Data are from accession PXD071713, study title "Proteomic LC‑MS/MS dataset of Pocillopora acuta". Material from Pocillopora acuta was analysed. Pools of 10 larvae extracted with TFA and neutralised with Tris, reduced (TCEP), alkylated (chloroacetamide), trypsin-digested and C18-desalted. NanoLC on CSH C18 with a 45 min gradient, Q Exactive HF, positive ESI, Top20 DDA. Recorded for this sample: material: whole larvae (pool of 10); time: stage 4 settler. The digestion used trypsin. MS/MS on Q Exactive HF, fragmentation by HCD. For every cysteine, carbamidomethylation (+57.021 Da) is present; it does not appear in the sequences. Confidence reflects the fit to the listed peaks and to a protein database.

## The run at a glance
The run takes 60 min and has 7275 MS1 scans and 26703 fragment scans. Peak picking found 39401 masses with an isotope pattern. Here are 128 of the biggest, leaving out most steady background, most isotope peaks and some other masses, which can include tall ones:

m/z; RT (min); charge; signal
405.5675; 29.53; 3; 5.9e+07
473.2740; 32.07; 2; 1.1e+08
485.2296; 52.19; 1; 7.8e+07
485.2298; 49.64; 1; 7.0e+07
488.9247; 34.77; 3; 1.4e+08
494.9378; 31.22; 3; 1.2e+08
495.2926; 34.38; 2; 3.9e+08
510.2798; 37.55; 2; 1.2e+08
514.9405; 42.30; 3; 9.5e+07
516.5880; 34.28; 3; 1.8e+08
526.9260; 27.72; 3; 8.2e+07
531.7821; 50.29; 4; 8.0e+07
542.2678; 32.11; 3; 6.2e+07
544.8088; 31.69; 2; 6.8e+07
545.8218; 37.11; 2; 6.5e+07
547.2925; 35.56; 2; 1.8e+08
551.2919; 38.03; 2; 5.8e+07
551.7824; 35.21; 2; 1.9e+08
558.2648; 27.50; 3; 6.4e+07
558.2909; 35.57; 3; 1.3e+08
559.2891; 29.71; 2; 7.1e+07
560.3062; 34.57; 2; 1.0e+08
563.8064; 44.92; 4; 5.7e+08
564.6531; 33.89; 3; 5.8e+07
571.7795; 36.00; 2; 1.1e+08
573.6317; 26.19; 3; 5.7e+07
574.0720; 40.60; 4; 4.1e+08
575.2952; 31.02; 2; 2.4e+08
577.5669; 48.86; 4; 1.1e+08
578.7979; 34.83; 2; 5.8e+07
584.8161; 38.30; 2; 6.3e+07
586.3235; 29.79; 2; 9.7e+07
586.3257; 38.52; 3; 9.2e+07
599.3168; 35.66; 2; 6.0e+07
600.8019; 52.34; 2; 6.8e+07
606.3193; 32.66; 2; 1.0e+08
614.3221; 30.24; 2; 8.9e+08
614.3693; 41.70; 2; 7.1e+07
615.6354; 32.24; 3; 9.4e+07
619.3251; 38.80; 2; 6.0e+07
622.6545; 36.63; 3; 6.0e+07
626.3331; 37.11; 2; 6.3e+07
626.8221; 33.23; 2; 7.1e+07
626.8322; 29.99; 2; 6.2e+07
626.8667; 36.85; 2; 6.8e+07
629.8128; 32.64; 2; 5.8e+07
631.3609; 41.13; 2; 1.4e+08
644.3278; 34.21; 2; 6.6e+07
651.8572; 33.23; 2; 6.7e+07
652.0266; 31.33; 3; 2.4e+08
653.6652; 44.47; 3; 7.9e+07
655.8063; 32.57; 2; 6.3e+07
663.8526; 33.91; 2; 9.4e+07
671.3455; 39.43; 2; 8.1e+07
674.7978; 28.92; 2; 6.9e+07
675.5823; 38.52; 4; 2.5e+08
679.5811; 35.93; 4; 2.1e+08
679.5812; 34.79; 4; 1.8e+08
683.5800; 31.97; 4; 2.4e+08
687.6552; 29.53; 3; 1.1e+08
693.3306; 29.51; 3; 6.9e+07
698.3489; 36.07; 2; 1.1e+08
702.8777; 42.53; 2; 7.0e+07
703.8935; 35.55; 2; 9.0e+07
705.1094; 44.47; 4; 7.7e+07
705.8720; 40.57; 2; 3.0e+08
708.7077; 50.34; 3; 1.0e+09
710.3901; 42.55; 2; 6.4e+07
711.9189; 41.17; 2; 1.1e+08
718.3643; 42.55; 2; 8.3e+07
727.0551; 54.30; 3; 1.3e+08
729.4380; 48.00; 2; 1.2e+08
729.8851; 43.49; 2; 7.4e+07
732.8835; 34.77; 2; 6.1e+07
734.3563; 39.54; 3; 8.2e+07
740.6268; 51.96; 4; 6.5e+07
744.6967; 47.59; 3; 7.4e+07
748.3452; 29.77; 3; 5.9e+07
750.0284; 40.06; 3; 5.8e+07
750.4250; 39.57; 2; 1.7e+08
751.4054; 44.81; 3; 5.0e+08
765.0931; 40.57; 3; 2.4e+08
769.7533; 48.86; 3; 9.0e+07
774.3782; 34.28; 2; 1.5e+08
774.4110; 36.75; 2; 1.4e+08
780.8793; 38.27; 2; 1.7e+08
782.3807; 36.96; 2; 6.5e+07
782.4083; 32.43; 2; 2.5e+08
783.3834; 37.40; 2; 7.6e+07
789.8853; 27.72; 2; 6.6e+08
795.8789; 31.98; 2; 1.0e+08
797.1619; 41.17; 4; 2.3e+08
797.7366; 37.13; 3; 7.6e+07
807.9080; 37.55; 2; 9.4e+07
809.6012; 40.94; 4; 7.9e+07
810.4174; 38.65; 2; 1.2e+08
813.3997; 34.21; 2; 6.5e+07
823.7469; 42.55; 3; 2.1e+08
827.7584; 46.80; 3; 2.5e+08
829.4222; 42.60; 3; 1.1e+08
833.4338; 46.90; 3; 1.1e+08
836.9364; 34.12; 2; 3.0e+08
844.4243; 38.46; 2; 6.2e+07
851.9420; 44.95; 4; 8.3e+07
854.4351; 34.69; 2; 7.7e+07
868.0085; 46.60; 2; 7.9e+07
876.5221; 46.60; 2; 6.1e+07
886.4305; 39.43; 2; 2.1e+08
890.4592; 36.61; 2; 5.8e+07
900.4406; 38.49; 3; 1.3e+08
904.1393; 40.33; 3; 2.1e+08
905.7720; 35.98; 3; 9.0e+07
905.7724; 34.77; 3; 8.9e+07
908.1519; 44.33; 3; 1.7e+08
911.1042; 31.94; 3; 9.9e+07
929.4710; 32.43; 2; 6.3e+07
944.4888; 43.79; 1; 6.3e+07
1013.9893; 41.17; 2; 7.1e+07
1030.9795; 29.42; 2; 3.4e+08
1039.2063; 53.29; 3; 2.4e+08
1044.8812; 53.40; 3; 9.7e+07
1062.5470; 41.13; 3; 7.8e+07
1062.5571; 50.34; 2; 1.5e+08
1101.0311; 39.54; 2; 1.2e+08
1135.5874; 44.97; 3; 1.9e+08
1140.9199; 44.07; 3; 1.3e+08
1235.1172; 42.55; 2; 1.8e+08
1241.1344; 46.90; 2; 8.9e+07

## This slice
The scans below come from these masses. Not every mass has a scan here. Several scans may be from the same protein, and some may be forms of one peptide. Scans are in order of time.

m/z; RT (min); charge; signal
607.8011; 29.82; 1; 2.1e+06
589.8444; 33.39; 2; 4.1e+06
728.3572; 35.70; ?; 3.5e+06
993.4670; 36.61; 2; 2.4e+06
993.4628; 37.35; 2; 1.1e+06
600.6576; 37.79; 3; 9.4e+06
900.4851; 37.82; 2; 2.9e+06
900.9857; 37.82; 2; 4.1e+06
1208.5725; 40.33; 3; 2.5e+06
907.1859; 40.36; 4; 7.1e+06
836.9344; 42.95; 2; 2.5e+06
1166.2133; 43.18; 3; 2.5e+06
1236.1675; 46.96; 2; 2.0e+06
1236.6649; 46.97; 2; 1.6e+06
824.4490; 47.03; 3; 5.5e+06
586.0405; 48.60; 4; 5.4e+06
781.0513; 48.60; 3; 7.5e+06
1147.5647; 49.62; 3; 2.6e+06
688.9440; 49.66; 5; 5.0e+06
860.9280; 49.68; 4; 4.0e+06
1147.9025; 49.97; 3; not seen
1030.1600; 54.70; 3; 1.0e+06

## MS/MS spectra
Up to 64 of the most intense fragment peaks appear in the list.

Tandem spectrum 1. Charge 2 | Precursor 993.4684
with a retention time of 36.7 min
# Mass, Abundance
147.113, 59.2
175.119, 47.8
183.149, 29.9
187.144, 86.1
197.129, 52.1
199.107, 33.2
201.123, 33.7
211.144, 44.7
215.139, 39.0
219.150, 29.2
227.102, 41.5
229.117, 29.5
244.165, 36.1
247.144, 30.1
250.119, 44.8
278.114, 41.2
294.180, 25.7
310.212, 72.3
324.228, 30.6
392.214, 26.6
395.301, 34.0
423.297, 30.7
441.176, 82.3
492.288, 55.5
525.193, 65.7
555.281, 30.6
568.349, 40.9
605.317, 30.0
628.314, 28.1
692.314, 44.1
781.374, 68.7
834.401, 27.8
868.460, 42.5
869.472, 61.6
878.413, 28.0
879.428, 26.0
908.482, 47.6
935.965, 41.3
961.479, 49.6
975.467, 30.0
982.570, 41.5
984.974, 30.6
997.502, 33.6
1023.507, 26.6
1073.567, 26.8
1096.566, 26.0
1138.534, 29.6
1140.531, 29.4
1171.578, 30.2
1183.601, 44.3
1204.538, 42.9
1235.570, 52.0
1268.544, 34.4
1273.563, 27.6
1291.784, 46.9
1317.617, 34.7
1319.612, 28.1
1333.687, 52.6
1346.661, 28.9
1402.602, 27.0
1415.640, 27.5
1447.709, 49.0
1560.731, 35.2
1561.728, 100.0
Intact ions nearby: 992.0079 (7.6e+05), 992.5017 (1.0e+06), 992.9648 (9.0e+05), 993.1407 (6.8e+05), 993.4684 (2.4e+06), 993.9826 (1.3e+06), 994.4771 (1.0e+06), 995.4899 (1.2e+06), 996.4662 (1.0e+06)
Candidates:
1. FVMNLLNEM(ox)SVGM(ox)QANR [90%]
Peak assignments:
| m/z | ion |
|---|---|
| 961.479 | b8 |
| 175.119 | y1 |
| 692.314 | y6 |
| 1204.538 | y11-64 |
| 1317.617 | y12-64 |
| 1268.544 | y11 |
| 247.144 | b2 |
| 605.317 | b5 |
| 219.150 | a2 |
| 628.314 | y6-64 |
| 878.413 | y8 |
Apparently also in the isolation window: NYYVTYSVEGGPYLAYK (2+), giving y1 147.113, b2 278.114, b3 441.176, y8 868.460, y9 997.502, y10 1096.566, y11 1183.601, y12 1346.661, y13 1447.709

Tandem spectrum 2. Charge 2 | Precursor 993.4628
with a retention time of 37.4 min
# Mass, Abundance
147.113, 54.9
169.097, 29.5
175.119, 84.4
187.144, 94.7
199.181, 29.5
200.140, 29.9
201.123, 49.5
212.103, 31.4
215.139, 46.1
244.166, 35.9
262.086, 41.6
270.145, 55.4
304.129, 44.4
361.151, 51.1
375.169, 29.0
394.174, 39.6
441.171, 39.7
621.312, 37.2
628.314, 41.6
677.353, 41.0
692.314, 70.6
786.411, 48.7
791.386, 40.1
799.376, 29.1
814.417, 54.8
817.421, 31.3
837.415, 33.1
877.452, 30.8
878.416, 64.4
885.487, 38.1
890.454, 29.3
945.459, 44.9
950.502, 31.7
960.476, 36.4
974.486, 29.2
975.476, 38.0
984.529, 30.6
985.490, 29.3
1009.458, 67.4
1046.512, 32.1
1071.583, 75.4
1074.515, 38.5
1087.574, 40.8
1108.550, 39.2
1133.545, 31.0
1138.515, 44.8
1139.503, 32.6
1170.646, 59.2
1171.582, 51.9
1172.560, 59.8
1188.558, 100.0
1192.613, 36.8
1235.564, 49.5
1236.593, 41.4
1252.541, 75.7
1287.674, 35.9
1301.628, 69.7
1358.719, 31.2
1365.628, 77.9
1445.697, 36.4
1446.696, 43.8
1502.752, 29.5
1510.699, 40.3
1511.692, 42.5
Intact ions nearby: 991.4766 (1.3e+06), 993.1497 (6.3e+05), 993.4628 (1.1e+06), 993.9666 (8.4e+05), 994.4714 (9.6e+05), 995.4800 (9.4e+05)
Same precursor as scan 1. A modification may sit on another residue here, which would move the fragments between the two sites. Shared peaks include scan 1's y1, y6 and y8.
Candidates:
1. FVM(ox)NLLNEMSVGM(ox)QANR [99%]
Peak assignments:
| m/z | ion |
|---|---|
| 175.119 | y1 |
| 1365.628 | y12 |
| 1252.541 | y11 |
| 692.314 | y6 |
| 1301.628 | y12-64 |
| 1009.458 | y9 |
| 878.416 | y8 |
| 814.417 | y8-64 |
| 945.459 | y9-64 |
| 628.314 | y6-64 |
| 791.386 | y7 |
| 621.312 | b5 |
| 375.169 | M(ox)NL internal |

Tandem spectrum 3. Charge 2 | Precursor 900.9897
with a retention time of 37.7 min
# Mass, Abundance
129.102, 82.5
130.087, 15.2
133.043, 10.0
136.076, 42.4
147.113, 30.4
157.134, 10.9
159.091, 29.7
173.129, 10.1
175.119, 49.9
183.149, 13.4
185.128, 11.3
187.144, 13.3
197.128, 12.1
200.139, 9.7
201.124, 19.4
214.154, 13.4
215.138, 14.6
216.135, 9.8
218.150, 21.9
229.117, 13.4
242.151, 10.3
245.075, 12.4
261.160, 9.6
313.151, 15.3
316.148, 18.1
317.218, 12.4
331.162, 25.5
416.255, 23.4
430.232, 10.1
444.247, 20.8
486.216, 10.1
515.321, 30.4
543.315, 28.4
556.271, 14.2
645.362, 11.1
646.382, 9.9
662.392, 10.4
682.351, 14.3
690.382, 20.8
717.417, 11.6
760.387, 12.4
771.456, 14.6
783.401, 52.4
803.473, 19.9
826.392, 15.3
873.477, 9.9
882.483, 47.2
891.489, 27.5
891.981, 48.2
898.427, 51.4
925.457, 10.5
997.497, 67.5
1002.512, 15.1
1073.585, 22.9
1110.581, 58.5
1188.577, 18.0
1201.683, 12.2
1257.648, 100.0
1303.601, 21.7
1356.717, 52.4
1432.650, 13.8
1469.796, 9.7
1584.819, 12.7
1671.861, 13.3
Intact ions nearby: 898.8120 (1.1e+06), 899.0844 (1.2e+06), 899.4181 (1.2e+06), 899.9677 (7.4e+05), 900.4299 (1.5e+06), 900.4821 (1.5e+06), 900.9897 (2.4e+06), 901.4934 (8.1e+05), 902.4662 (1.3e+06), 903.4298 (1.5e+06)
Candidates:
1. KSDIVFLVDTSGSLYR selected as M+1 [90%]
Peak assignments:
| m/z | ion |
|---|---|
| 1257.648 | y11 |
| 997.497 | y9 |
| 1110.581 | y10 |
| 783.401 | y7 |
| 1356.717 | y12 |
| 898.427 | y8 |
| 175.119 | y1 |
| 136.076 | immonium Y |
| 515.321 | a5 |
| 543.315 | b5 |
| 331.162 | b3 |
| 444.247 | b4 |
| 690.382 | b6 |
| 803.473 | b7 |
| 201.124 | SL internal |
| 316.148 | SDI internal |
| 313.151 | b3-18 |
| 682.351 | y6 |
| 229.117 | DI internal |
| 1671.861 | y15 |
| 1584.819 | y14 |
| 662.392 | a6 |
| 173.129 | SL-28 internal |
| 216.135 | b2 |
| 1469.796 | y13 |
| 261.160 | FL internal |

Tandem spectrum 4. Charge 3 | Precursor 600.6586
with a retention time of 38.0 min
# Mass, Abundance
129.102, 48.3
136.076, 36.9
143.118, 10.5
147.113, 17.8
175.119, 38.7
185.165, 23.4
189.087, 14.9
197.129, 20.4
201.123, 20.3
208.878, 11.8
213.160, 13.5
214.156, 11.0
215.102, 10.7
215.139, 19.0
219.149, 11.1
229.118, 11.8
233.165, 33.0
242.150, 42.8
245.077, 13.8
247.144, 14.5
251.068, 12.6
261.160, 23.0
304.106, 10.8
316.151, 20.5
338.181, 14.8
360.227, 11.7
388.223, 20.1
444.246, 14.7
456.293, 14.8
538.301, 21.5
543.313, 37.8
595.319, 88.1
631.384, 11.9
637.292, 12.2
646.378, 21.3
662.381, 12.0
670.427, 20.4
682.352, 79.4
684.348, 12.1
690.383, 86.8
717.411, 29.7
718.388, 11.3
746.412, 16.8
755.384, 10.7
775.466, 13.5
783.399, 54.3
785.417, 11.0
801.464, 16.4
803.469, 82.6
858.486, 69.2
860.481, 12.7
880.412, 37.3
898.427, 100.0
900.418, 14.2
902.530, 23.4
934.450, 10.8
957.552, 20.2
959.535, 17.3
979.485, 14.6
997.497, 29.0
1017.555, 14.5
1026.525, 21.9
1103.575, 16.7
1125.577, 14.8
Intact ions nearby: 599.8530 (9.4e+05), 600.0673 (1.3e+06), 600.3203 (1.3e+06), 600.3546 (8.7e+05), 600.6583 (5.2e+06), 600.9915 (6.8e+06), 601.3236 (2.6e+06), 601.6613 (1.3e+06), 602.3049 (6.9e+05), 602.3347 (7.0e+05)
Candidates:
1. KSDIVFLVDTSGSLYR [99%]
Peak assignments:
| m/z | ion |
|---|---|
| 898.427 | y8 |
| 595.319 | y5 |
| 690.383 | b6 |
| 803.469 | b7 |
| 682.352 | y6 |
| 783.399 | y7 |
| 175.119 | y1 |
| 543.313 | b5 |
| 880.412 | y8-18 |
| 136.076 | immonium Y |
| 233.165 | FL-28 internal |
| 997.497 | y9 |
| 185.165 | IV-28 internal |
| 902.530 | b8 |
| 261.160 | FL internal |
| 538.301 | y4 |
| 316.151 | SDI internal |
| 201.123 | SL internal |
| 189.087 | TS internal |
| 338.181 | y2 |
| 444.246 | b4 |
| 979.485 | y9-18 |
| 1017.555 | b9 |
| 247.144 | VF internal |
| 775.466 | a7 |
| 213.160 | IV internal |
| 229.118 | DI internal |
| 360.227 | IVF internal |
| 219.149 | VF-28 internal |
| 215.102 | VD internal |

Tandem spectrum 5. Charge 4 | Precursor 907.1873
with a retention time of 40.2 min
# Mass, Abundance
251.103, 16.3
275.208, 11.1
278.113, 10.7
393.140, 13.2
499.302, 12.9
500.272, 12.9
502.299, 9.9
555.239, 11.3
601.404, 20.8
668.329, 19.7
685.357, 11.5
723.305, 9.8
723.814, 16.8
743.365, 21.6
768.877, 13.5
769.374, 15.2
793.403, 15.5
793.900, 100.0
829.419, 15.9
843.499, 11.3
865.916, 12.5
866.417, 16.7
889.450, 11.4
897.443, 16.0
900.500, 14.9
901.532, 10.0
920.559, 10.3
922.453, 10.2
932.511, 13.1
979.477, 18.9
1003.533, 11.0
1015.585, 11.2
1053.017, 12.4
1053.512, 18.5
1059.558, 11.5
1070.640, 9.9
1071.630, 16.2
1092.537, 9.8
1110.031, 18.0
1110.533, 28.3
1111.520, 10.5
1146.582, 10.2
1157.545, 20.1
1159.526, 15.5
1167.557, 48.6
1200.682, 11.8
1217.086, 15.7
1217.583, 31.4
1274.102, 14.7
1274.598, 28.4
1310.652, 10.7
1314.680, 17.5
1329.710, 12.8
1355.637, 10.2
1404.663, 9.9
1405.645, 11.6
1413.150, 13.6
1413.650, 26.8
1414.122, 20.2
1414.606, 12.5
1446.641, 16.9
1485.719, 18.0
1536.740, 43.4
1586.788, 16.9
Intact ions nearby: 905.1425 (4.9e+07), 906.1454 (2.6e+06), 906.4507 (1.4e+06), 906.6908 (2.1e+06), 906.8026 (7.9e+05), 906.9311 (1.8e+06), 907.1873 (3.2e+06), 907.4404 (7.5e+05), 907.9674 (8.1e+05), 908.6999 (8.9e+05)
Candidates:
1. ANSGLELIDYNVDNFNLGHPEAFCSEDGAVVKK selected as M+3 [95%]
Peak assignments:
| m/z | ion |
|---|---|
| 1167.557 | y21^2 |
| 1536.740 | y14 |
| 1217.583 | y22^2 iso1 |
| 1274.598 | y23^2 iso1 |
| 1110.533 | y20^2 iso1 |
| 1413.650 | y25^2 iso1 |
| 601.404 | y6 |
| 668.329 | b7-17 |
| 979.477 | y18^2 |
| 1053.512 | y19^2 iso1 |
| 1110.031 | y20^2 |
| 866.417 | y16^2 iso1 |
| 1217.086 | y22^2 |
| 1159.526 | b32^3 |
| 769.374 | y14^2 iso1 |
| 1274.102 | y23^2 |
| 1413.150 | y25^2 |
| 768.877 | y14^2 |
| 393.140 | DYN internal |
| 932.511 | y9 |
| 865.916 | y16^2 |
| 1053.017 | y19^2 |
| 685.357 | b7 |
| 555.239 | b6-17 |
| 275.208 | y2 |
| 1310.652 | y12 |
| 922.453 | y17^2 |
| 1355.637 | y24^2 |
| 1404.663 | b13 |
| 1092.537 | y10 |

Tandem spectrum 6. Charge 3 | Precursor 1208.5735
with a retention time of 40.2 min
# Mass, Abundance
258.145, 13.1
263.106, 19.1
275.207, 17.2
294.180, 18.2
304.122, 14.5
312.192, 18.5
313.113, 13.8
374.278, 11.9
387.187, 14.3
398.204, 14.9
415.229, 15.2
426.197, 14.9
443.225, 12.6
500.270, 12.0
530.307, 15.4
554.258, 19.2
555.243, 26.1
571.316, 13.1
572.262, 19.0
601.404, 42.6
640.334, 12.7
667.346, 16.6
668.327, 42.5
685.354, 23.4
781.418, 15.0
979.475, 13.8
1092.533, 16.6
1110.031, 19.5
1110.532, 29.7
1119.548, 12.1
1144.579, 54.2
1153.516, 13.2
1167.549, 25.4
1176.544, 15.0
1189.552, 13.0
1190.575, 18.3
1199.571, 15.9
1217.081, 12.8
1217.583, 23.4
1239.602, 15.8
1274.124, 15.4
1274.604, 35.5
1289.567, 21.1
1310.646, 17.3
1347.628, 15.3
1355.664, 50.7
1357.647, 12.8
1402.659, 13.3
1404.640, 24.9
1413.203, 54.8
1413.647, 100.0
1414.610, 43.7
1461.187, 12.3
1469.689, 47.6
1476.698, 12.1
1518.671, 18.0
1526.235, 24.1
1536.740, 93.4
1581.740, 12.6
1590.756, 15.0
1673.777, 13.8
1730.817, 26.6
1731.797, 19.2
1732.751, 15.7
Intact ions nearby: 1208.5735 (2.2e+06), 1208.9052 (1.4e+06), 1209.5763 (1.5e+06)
Candidates:
1. ANSGLELIDYNVDNFNLGHPEAFCSEDGAVVKK selected as M+1 [98%]
Peak assignments:
| m/z | ion |
|---|---|
| 1536.740 | y14 |
| 1469.689 | y26^2 |
| 601.404 | y6 |
| 668.327 | b7-17 |
| 1110.532 | y20^2 iso1 |
| 1730.817 | y16 |
| 555.243 | b6-17 |
| 1167.549 | y21^2 |
| 1526.235 | y27^2 |
| 1217.583 | y22^2 iso1 |
| 685.354 | b7 |
| 1110.031 | y20^2 |
| 554.258 | b6-18 |
| 572.262 | b6 |
| 1190.575 | b11 |
| 1310.646 | y12 |
| 275.207 | y2 |
| 667.346 | b7-18 |
| 1092.533 | y10 |
| 1239.602 | y11 |
| 415.229 | a5 |
| 781.418 | b8-17 |
| 1590.756 | y28^2 |
| 426.197 | b5-17 |
| 387.187 | SGLE internal |
| 979.475 | y18^2 |
| 313.113 | b4-17 |
| 1673.777 | y15 |
| 258.145 | SGL internal |
| 1217.081 | y22^2 |
| 1581.740 | y28-18^2 |
| 443.225 | b5 |
| 1461.187 | y26-17^2 |
| 374.278 | y3 |

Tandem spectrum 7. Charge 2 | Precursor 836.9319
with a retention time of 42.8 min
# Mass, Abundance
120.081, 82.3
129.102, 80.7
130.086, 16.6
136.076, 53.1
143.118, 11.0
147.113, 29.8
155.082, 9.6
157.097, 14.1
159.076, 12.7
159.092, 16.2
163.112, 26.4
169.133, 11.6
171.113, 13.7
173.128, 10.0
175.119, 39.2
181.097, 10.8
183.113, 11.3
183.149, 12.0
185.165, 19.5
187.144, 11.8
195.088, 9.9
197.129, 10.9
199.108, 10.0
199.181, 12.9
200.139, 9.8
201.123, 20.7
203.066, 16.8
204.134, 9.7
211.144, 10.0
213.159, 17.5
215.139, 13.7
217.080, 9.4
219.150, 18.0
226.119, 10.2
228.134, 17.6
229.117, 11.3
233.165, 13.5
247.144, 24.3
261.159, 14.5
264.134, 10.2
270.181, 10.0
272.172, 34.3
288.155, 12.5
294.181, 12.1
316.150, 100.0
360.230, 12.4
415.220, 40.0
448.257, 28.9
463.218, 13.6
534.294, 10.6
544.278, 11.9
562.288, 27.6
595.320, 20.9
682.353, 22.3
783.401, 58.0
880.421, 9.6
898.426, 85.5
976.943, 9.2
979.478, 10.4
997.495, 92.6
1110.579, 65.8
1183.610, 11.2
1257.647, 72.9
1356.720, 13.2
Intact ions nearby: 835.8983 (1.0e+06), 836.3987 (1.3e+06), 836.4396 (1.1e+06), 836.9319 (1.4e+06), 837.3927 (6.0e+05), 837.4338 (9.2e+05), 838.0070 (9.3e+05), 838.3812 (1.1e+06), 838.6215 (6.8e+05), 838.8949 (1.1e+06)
Candidates:
1. SDIVFLVDTSGSLYR selected as M+1 [99%]
Peak assignments:
| m/z | ion |
|---|---|
| 316.150 | b3 |
| 997.495 | y9 |
| 898.426 | y8 |
| 120.081 | immonium F |
| 1257.647 | y11 |
| 1110.579 | y10 |
| 783.401 | y7 |
| 136.076 | immonium Y |
| 415.220 | b4 |
| 175.119 | y1 |
| 562.288 | b5 |
| 247.144 | VF internal |
| 682.353 | y6 |
| 595.320 | y5 |
| 201.123 | SL internal |
| 185.165 | IV-28 internal |
| 219.150 | VF-28 internal |
| 213.159 | IV internal |
| 203.066 | b2 |
| 261.159 | FL internal |
| 233.165 | FL-28 internal |
| 1356.720 | y12 |
| 288.155 | a3 |
| 360.230 | IVF internal |
| 544.278 | b5-18 |
| 183.113 | SL-18 internal |
| 229.117 | DI internal |
| 534.294 | a5 |
| 979.478 | y9-18 |
| 173.128 | SL-28 internal |
| 880.421 | y8-18 |
| 217.080 | DT internal |

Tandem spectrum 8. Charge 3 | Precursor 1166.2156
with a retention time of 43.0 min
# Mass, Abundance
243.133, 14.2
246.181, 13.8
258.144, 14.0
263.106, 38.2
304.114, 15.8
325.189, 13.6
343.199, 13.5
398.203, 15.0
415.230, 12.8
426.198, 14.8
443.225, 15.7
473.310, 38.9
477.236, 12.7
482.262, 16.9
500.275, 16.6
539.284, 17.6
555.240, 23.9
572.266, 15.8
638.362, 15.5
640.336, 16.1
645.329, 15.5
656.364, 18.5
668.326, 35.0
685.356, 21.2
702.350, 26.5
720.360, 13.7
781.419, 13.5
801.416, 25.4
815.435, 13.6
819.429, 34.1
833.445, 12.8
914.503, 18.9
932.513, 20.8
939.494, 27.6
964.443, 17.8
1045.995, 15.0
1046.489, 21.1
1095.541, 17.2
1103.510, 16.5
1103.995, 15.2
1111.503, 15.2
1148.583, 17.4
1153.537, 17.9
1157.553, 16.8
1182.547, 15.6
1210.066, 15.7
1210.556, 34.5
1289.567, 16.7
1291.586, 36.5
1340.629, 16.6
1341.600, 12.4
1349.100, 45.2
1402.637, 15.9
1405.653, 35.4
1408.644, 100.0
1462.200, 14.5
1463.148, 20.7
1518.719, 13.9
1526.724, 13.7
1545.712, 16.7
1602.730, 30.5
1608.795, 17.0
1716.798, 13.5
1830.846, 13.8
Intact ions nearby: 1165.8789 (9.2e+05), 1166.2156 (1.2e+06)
Candidates:
1. ANSGLELIDYNVDNFNLGHPEAFCSEDGAVVK selected as M+2 [99%]
Peak assignments:
| m/z | ion |
|---|---|
| 1408.644 | y13 |
| 1349.100 | y24^2 |
| 473.310 | y5 |
| 1291.586 | y23^2 |
| 1405.653 | y25^2 |
| 668.326 | b7-17 |
| 1602.730 | y15 |
| 555.240 | b6-17 |
| 685.356 | b7 |
| 1046.489 | y19^2 iso1 |
| 964.443 | y9 |
| 1545.712 | y14 |
| 1103.510 | y20^2 |
| 572.266 | b6 |
| 443.225 | b5 |
| 1210.066 | y22^2 |
| 1182.547 | y11 |
| 1111.503 | y10 |
| 1045.995 | y19^2 |
| 426.198 | b5-17 |
| 1462.200 | y26^2 |
| 243.133 | LE internal |
| 258.144 | SGL internal |
| 1518.719 | b14 |
| 246.181 | y2 |
| 1526.724 | y27^2 |
| 781.419 | b8-17 |
| 415.230 | a5 |

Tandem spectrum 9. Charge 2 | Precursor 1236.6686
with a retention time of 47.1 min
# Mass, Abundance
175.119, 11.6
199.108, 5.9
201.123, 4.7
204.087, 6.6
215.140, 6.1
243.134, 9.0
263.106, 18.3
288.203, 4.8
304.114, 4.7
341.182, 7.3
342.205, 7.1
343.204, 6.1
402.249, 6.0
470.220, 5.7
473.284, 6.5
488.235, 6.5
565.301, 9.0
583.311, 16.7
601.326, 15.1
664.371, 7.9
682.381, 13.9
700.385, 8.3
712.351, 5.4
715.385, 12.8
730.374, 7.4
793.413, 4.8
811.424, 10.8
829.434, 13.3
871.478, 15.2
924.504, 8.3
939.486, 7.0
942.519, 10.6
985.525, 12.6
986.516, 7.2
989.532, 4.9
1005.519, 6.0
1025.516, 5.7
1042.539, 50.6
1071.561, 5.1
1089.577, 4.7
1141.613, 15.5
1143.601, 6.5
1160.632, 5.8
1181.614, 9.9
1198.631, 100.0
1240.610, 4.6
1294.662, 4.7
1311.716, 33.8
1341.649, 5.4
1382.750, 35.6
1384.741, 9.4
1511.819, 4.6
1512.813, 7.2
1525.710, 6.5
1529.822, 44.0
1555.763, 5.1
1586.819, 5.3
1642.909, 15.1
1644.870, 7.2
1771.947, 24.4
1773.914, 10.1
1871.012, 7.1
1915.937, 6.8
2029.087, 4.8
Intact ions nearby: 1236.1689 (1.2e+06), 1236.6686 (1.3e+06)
Candidates:
1. ELVTGTVEIFAIGVGNGVNQANLR selected as M+1 [99%]
Peak assignments:
| m/z | ion |
|---|---|
| 1198.631 | y12 |
| 1042.539 | y10 |
| 1529.822 | y15 |
| 1382.750 | y14 |
| 1311.716 | y13 |
| 1771.947 | y17 |
| 583.311 | b6-18 |
| 1141.613 | y11 |
| 871.478 | y8 |
| 1642.909 | y16 |
| 601.326 | b6 |
| 682.381 | b7-18 |
| 829.434 | b8 |
| 715.385 | y6 |
| 985.525 | y9 |
| 175.119 | y1 |
| 811.424 | b8-18 |
| 942.519 | b9 |
| 1181.614 | y12-17 |
| 243.134 | b2 |
| 700.385 | b7 |
| 924.504 | b9-18 |
| 1512.813 | y15-17 |
| 1871.012 | b19 |
| 342.205 | b3 |
| 473.284 | y4 |
| 215.140 | a2 |
| 402.249 | y3 |
| 1160.632 | b11 |
| 1025.516 | y10-17 |
| 1071.561 | b10-18 |
| 288.203 | y2 |
| 2029.087 | y20 |
| 201.123 | VT internal |
| 1089.577 | b10 |

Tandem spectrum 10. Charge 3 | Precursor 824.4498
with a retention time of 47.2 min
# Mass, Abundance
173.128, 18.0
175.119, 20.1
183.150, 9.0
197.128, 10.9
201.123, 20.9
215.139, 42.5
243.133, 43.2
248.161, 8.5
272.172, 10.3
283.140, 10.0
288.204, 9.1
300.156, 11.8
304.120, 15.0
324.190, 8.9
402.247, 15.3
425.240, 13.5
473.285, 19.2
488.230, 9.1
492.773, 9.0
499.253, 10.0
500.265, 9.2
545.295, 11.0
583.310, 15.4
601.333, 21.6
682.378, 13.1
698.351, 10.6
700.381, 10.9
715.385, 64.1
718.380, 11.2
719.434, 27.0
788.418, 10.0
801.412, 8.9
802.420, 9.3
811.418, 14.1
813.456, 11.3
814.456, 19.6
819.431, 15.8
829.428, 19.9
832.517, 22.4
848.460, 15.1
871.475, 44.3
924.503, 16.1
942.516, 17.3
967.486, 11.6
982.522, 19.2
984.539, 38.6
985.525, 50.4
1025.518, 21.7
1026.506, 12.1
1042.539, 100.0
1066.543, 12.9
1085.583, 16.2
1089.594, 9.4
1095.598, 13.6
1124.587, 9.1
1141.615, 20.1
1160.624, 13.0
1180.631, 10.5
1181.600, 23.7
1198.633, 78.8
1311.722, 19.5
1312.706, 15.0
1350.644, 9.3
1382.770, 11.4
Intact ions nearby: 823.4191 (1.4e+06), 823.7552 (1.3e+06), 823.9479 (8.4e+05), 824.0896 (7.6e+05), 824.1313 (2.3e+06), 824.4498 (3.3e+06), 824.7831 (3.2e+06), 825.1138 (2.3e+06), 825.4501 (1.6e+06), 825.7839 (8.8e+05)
Candidates:
1. ELVTGTVEIFAIGVGNGVNQANLR [99%]
Peak assignments:
| m/z | ion |
|---|---|
| 1042.539 | y10 |
| 1198.633 | y12 |
| 715.385 | y6 |
| 985.525 | y9 |
| 871.475 | y8 |
| 243.133 | b2 |
| 215.139 | a2 |
| 1181.600 | y12-17 |
| 1025.518 | y10-17 |
| 601.333 | y5 |
| 201.123 | VT internal |
| 175.119 | y1 |
| 1141.615 | y11 |
| 829.428 | b8 |
| 814.456 | y7 |
| 1311.722 | y13 |
| 473.285 | y4 |
| 173.128 | VT-28 internal |
| 942.516 | b9 |
| 924.503 | b9-18 |
| 583.310 | b6-18 |
| 402.247 | y3 |
| 1312.706 | b13-18 |
| 811.418 | b8-18 |
| 425.240 | b4-18 |
| 682.378 | b7-18 |
| 1160.624 | b11 |
| 1382.770 | y14 |
| 813.456 | y16-17^2 |
| 700.381 | b7 |
| 698.351 | y6-17 |
| 1089.594 | b10 |
| 500.265 | b5 |
| 288.204 | y2 |
| 1124.587 | y11-17 |
| 324.190 | b3-18 |

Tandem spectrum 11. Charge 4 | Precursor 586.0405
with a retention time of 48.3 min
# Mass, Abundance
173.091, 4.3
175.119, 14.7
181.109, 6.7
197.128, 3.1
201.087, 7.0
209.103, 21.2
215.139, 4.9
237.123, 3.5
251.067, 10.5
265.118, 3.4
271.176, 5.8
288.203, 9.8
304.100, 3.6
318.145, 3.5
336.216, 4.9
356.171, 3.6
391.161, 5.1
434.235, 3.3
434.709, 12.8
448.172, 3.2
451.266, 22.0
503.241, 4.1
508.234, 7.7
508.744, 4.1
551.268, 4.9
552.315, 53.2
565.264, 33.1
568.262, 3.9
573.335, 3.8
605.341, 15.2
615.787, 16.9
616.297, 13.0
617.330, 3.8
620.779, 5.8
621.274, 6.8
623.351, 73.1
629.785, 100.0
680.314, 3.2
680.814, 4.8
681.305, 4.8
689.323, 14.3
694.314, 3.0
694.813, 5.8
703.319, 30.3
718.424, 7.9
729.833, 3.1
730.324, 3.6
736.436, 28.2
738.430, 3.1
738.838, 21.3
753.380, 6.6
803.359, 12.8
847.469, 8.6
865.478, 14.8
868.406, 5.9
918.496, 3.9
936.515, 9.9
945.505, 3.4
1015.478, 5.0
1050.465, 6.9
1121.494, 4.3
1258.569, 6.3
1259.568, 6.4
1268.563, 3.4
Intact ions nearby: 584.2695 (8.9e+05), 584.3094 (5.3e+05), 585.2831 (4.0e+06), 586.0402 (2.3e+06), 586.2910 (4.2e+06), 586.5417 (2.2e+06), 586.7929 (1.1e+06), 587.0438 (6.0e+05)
Candidates:
1. HAFFLHDFNEFAELATYIR [99%]
Peak assignments:
| m/z | ion |
|---|---|
| 629.785 | b10^2 |
| 623.351 | y5 |
| 552.315 | y4 |
| 565.264 | b9^2 |
| 703.319 | b11^2 |
| 736.436 | y6 |
| 451.266 | y3 |
| 738.838 | b12^2 |
| 209.103 | b2 |
| 605.341 | y5-18 |
| 865.478 | y7 |
| 175.119 | y1 |
| 434.709 | b7^2 |
| 803.359 | b13^2 |
| 936.515 | y8 |
| 288.203 | y2 |
| 847.469 | y7-18 |
| 718.424 | y6-18 |
| 201.087 | AE internal |
| 621.274 | b10-17^2 |
| 181.109 | a2 |
| 753.380 | b6 |
| 1259.568 | b10 iso1 |
| 1258.569 | b10 |
| 868.406 | b7 |
| 620.779 | b10-18^2 |
| 271.176 | y2-17 |
| 391.161 | FNE internal |
| 1015.478 | b8 |
| 173.091 | AT internal |
| 503.241 | b4 |
| 918.496 | y8-18 |
| 730.324 | b12-17^2 |
| 356.171 | b3 |
| 237.123 | TY-28 internal |
| 265.118 | TY internal |
| 434.235 | y3-17 |
| 729.833 | b12-18^2 |
| 694.314 | b11-18^2 |

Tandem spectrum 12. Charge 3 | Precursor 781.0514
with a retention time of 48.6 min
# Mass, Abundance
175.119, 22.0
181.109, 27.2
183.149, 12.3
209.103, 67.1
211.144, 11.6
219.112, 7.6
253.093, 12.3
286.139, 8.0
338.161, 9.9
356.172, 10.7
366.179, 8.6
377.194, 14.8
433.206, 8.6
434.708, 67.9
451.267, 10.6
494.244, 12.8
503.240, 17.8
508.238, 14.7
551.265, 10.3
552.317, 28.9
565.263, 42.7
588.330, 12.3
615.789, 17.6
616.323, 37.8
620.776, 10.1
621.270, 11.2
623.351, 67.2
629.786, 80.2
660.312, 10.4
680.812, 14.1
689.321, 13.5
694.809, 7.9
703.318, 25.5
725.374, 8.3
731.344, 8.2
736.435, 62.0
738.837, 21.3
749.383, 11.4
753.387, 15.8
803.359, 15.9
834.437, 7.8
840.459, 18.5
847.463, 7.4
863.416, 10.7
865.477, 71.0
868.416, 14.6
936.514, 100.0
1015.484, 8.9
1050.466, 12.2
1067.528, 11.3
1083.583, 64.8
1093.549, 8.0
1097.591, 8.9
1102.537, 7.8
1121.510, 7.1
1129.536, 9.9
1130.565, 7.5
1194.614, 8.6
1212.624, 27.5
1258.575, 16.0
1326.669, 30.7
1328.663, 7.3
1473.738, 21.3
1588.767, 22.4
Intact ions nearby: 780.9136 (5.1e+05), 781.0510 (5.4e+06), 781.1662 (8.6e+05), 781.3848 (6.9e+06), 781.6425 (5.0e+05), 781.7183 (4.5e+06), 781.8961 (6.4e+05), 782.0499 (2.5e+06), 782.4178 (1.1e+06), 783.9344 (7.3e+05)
The same neutral mass as scan 11, in a different charge state and at about the same time. Recurring here: scan 11's b13^2, y1, y3, y4, y5, y6, y7 and y8.
Candidates:
1. HAFFLHDFNEFAELATYIR [99%]
Peak assignments:
| m/z | ion |
|---|---|
| 936.514 | y8 |
| 629.786 | b10^2 |
| 865.477 | y7 |
| 434.708 | b7^2 |
| 623.351 | y5 |
| 209.103 | b2 |
| 1083.583 | y9 |
| 736.435 | y6 |
| 565.263 | b9^2 |
| 616.323 | b5 |
| 1326.669 | y11 |
| 552.317 | y4 |
| 1212.624 | y10 |
| 181.109 | a2 |
| 703.318 | b11^2 |
| 1588.767 | y13 |
| 175.119 | y1 |
| 1473.738 | y12 |
| 738.837 | b12^2 |
| 503.240 | b4 |
| 1258.575 | b10 |
| 803.359 | b13^2 |
| 753.387 | b6 |
| 377.194 | b6^2 |
| 508.238 | b8^2 |
| 868.416 | b7 |
| 253.093 | HD internal |
| 588.330 | a5 |
| 621.270 | b10-17^2 |
| 863.416 | y14^2 |
| 356.172 | b3 |
| 451.267 | y3 |
| 620.776 | b10-18^2 |
| 338.161 | b3-18 |
| 1015.484 | b8 |
| 1194.614 | y10-18 |
| 366.179 | AFF internal |
| 1093.549 | y18-18^2 |
| 694.809 | b11-17^2 |
| 1102.537 | y18^2 |
| 219.112 | AF internal |
| 847.463 | y7-18 |

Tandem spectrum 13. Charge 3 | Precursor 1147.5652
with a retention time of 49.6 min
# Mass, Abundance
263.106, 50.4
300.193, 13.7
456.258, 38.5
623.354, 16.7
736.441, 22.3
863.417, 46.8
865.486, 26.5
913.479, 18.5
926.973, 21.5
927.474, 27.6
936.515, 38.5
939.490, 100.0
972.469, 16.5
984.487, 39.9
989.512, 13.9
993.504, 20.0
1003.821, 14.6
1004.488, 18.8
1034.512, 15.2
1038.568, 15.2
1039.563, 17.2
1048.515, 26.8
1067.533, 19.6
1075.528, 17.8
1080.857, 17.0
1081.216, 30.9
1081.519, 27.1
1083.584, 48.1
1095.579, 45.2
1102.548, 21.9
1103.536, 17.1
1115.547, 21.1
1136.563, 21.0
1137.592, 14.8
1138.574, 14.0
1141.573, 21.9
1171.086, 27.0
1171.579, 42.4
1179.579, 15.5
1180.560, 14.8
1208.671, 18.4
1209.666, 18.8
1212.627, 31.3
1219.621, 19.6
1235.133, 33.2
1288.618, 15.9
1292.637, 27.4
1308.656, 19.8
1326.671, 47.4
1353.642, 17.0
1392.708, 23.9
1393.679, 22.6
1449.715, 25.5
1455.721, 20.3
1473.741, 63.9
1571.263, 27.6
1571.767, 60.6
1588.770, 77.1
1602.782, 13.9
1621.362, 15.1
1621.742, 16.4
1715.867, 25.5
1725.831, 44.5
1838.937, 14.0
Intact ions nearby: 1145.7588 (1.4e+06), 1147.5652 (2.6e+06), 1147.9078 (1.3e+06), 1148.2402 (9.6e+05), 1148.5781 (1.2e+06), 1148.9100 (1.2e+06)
Compared with scan 11, the neutral mass is about 1099.54 Da heavier. Recurring here: scan 11's y5, y6, y7 and y8. Shifted by that mass, divided by the ion's charge: scan 11's b2 to 1308.656 (b12 here), b3 to 1455.721 (b13 here), b4 to 1602.782 (b14 here), b7^2 to 984.487 (b17^2 here), b10^2 to 1179.579 (b20^2 here).
Candidates:
1. SLVDQNSIDKHAFFLHDFNEFAELATYIR [99%]
Peak assignments:
| m/z | ion |
|---|---|
| 1588.770 | y13 |
| 1473.741 | y12 |
| 1571.767 | y13-17 |
| 263.106 | DF internal |
| 1083.584 | y9 |
| 1326.671 | y11 |
| 863.417 | y14^2 |
| 1725.831 | y14 |
| 1171.579 | y19^2 iso1 |
| 984.487 | b17^2 |
| 936.515 | y8 |
| 1235.133 | y20^2 |
| 1212.627 | y10 |
| 927.474 | b16^2 iso1 |
| 1571.263 | y26^2 |
| 1292.637 | y21^2 |
| 1171.086 | y19^2 |
| 865.486 | y7 |
| 1715.867 | b15 |
| 1449.715 | y24^2 |
| 1392.708 | y23^2 |
| 736.441 | y6 |
| 1102.548 | y18^2 |
| 1141.573 | p-18^3 |
| 926.973 | b16^2 |
| 1455.721 | b13 |
| 993.504 | y16^2 |
| 1308.656 | b12 |
| 1219.621 | b11-18 |
| 623.354 | y5 |
| 972.469 | b9 |
| 1288.618 | b22^2 |
| 1179.579 | b20^2 |
| 1838.937 | y15 |
| 1602.782 | b14 |
| 300.193 | b3 |

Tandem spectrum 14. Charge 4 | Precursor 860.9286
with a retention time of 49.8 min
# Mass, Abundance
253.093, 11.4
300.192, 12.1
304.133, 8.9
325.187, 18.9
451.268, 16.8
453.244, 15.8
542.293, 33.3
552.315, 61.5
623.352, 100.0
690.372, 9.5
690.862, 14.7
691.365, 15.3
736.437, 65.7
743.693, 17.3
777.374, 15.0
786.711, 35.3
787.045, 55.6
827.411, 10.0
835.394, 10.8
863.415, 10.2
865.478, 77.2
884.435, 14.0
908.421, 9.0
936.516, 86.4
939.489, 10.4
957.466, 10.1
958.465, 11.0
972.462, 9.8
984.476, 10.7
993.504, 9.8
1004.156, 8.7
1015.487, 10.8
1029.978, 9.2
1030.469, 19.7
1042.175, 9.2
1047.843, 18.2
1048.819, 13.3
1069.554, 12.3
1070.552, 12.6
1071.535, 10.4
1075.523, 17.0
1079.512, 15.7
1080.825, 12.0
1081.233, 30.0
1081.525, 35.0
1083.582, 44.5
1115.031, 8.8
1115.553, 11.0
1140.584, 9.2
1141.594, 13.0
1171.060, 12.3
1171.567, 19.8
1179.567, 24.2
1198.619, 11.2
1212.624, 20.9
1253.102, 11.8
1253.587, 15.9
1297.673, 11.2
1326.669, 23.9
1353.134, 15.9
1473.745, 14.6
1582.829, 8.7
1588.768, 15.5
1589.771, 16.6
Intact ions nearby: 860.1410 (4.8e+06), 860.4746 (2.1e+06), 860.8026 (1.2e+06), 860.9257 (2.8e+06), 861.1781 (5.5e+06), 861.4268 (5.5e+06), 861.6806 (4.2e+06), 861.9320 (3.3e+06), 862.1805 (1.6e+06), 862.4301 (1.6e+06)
Same neutral mass as scan 13, in a different charge state and at about the same time. The peaks in common include scan 13's y7, y8, y9, y10, y11, y12, y13 and y14^2.
Candidates:
1. SLVDQNSIDKHAFFLHDFNEFAELATYIR [99%]
Peak assignments:
| m/z | ion |
|---|---|
| 623.352 | y5 |
| 936.516 | y8 |
| 865.478 | y7 |
| 736.437 | y6 |
| 552.315 | y4 |
| 787.045 | b20^3 iso1 |
| 1083.582 | y9 |
| 786.711 | b20^3 |
| 542.293 | y9^2 |
| 1179.567 | b20^2 |
| 1326.669 | y11 |
| 1212.624 | y10 |
| 1047.843 | y26^3 |
| 743.693 | b19^3 |
| 451.268 | y3 |
| 1589.771 | y13 iso1 |
| 1353.134 | b23^2 |
| 1588.768 | y13 |
| 1473.745 | y12 |
| 300.192 | b3 |
| 1253.102 | b21^2 |
| 253.093 | HD internal |
| 984.476 | b17^2 |
| 863.415 | y14^2 |
| 972.462 | b9 |
| 1115.031 | b19^2 |

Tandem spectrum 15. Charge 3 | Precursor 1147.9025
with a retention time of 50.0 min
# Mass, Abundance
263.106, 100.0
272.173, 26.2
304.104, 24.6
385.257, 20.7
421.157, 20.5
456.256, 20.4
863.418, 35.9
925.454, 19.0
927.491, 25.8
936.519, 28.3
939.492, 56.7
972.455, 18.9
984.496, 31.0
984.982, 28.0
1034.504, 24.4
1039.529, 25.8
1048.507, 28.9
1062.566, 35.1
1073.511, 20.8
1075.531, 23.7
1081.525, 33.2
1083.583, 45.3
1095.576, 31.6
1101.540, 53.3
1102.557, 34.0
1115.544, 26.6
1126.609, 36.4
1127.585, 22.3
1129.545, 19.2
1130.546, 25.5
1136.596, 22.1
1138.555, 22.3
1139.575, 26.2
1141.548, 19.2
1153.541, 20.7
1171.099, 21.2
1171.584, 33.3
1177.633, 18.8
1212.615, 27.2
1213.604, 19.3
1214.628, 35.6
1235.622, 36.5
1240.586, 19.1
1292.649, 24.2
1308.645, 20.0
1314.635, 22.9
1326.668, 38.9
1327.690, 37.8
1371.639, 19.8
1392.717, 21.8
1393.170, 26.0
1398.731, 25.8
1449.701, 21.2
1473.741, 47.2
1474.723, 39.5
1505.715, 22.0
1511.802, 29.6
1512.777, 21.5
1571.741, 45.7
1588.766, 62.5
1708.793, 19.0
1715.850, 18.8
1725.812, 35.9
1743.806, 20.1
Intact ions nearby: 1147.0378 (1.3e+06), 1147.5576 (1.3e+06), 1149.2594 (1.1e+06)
Candidates:
1. SLVDQNSIDKHAFFLHDFNEFAELATYIR selected as M+1 [75%]
2. SLVDQ(deam)NSIDKHAFFLHDFNEFAELATYIR [10%]
Either deamidation, or the instrument picked a heavier isotope.
Peak assignments (first sequence):
| m/z | ion |
|---|---|
| 1588.766 | y13 |
| 1473.741 | y12 |
| 1571.741 | y13-17 |
| 1083.583 | y9 |
| 1326.668 | y11 |
| 863.418 | y14^2 |
| 1725.812 | y14 |
| 1102.557 | y18^2 |
| 984.496 | b17^2 |
| 936.519 | y8 |
| 984.982 | y16-17^2 |
| 1212.615 | y10 |
| 1292.649 | y21^2 |
| 1392.717 | y23^2 |
| 1449.701 | y24^2 |
| 1308.645 | b12 |
| 1141.548 | p-18^3 |
| 1708.793 | y14-17 |
| 972.455 | b9 |
| 1715.850 | b15 |

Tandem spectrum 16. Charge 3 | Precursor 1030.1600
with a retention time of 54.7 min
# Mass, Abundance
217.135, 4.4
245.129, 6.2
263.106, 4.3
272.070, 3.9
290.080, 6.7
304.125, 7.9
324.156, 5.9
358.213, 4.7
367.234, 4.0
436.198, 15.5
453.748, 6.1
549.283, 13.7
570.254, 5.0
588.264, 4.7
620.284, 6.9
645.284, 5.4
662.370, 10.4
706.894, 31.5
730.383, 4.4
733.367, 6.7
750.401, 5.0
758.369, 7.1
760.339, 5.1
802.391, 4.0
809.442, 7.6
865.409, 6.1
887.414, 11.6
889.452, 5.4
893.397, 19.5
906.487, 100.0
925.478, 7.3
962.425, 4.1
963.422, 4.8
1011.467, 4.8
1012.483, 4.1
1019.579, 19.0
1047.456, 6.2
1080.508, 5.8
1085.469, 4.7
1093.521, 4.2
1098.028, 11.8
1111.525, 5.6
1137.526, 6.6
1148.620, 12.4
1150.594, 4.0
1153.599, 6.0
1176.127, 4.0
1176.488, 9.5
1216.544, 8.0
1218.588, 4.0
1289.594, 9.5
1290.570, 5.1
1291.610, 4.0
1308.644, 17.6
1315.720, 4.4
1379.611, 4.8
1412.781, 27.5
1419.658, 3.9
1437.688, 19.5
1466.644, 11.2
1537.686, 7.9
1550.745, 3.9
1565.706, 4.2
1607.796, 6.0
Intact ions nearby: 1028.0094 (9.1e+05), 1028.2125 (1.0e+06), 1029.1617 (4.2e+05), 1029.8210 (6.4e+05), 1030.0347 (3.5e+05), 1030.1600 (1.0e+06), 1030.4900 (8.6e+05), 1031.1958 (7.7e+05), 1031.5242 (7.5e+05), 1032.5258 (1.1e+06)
Candidates:
1. IGAFACLCPPEYTGIECELPFLLCTR selected as M+1 [99%]
Peak assignments:
| m/z | ion |
|---|---|
| 906.487 | y7 |
| 1437.688 | y11 |
| 893.397 | b8 |
| 1019.579 | y8 |
| 1308.644 | y10 |
| 436.198 | y3 |
| 549.283 | y4 |
| 1148.620 | y9 |
| 1098.028 | y18^2 |
| 662.370 | y5 |
| 1216.544 | b11 |
| 1537.686 | b14 |
| 809.442 | y6 |
| 620.284 | b6 |
| 733.367 | b7 |
| 290.080 | EC internal |
| 245.129 | PF internal |
| 865.409 | a8 |
| 453.748 | y7^2 |
| 1607.796 | y13 |
| 324.156 | PPE internal |
| 889.452 | y7-17 |
| 645.284 | PPEYTG internal |
| 1379.611 | b12 |
| 358.213 | LPF internal |
| 588.264 | PPEYT internal |
| 217.135 | PF-28 internal |
| 1291.610 | y10-17 |
| 272.070 | EC-18 internal |

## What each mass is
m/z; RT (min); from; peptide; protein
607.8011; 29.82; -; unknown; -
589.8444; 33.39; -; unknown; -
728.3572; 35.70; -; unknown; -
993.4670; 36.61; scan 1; FVMNLLNEM(ox)SVGM(ox)QANR; Sushi, von Willebrand factor type A, EGF and pentraxin domain-containing protein 1-like (A0AAU9W4M3)
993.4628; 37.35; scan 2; FVM(ox)NLLNEMSVGM(ox)QANR; Sushi, von Willebrand factor type A, EGF and pentraxin domain-containing protein 1-like (A0AAU9W4M3)
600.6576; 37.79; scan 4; KSDIVFLVDTSGSLYR; Sushi, von Willebrand factor type A, EGF and pentraxin domain-containing protein 1-like (A0AAU9W4M3)
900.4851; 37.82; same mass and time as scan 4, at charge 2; KSDIVFLVDTSGSLYR; Sushi, von Willebrand factor type A, EGF and pentraxin domain-containing protein 1-like (A0AAU9W4M3)
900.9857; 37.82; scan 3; KSDIVFLVDTSGSLYR selected as M+1; Sushi, von Willebrand factor type A, EGF and pentraxin domain-containing protein 1-like (A0AAU9W4M3)
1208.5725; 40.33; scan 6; ANSGLELIDYNVDNFNLGHPEAFCSEDGAVVKK selected as M+1; a variant or close relative of Sushi, von Willebrand factor type A, EGF and pentraxin domain-containing protein 1-like (A0AAU9W4M3)
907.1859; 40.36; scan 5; ANSGLELIDYNVDNFNLGHPEAFCSEDGAVVKK selected as M+3; a variant or close relative of Sushi, von Willebrand factor type A, EGF and pentraxin domain-containing protein 1-like (A0AAU9W4M3)
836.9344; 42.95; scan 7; SDIVFLVDTSGSLYR selected as M+1; Sushi, von Willebrand factor type A, EGF and pentraxin domain-containing protein 1-like (A0AAU9W4M3)
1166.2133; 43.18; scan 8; ANSGLELIDYNVDNFNLGHPEAFCSEDGAVVK selected as M+2; a variant or close relative of Sushi, von Willebrand factor type A, EGF and pentraxin domain-containing protein 1-like (A0AAU9W4M3)
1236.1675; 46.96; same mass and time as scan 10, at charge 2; ELVTGTVEIFAIGVGNGVNQANLR; Sushi, von Willebrand factor type A, EGF and pentraxin domain-containing protein 1-like (A0AAU9W4M3)
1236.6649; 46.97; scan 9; ELVTGTVEIFAIGVGNGVNQANLR selected as M+1; Sushi, von Willebrand factor type A, EGF and pentraxin domain-containing protein 1-like (A0AAU9W4M3)
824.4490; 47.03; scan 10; ELVTGTVEIFAIGVGNGVNQANLR; Sushi, von Willebrand factor type A, EGF and pentraxin domain-containing protein 1-like (A0AAU9W4M3)
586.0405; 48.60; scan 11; HAFFLHDFNEFAELATYIR; Sushi, von Willebrand factor type A, EGF and pentraxin domain-containing protein 1-like (A0AAU9W4M3)
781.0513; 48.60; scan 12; HAFFLHDFNEFAELATYIR; Sushi, von Willebrand factor type A, EGF and pentraxin domain-containing protein 1-like (A0AAU9W4M3)
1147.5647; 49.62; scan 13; SLVDQNSIDKHAFFLHDFNEFAELATYIR; Sushi, von Willebrand factor type A, EGF and pentraxin domain-containing protein 1-like (A0AAU9W4M3)
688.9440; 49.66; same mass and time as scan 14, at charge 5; SLVDQNSIDKHAFFLHDFNEFAELATYIR; Sushi, von Willebrand factor type A, EGF and pentraxin domain-containing protein 1-like (A0AAU9W4M3)
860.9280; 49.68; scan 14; SLVDQNSIDKHAFFLHDFNEFAELATYIR; Sushi, von Willebrand factor type A, EGF and pentraxin domain-containing protein 1-like (A0AAU9W4M3)
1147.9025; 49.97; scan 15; SLVDQNSIDKHAFFLHDFNEFAELATYIR selected as M+1 (uncertain); Sushi, von Willebrand factor type A, EGF and pentraxin domain-containing protein 1-like (A0AAU9W4M3), if the peptide is right
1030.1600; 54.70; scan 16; IGAFACLCPPEYTGIECELPFLLCTR selected as M+1; a variant or close relative of Sushi, von Willebrand factor type A, EGF and pentraxin domain-containing protein 1-like (A0AAU9W4M3)

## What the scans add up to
- Scans 1, 2, 3, 4, 5, 6, 7, 8, 9, 10, 11, 12, 13, 14 and 16: 9 peptides of Sushi, von Willebrand factor type A, EGF and pentraxin domain-containing protein 1-like (PMEA_00032933, A0AAU9W4M3, Pocillopora meandrina) or of its close relatives. Scan 15 may belong here too.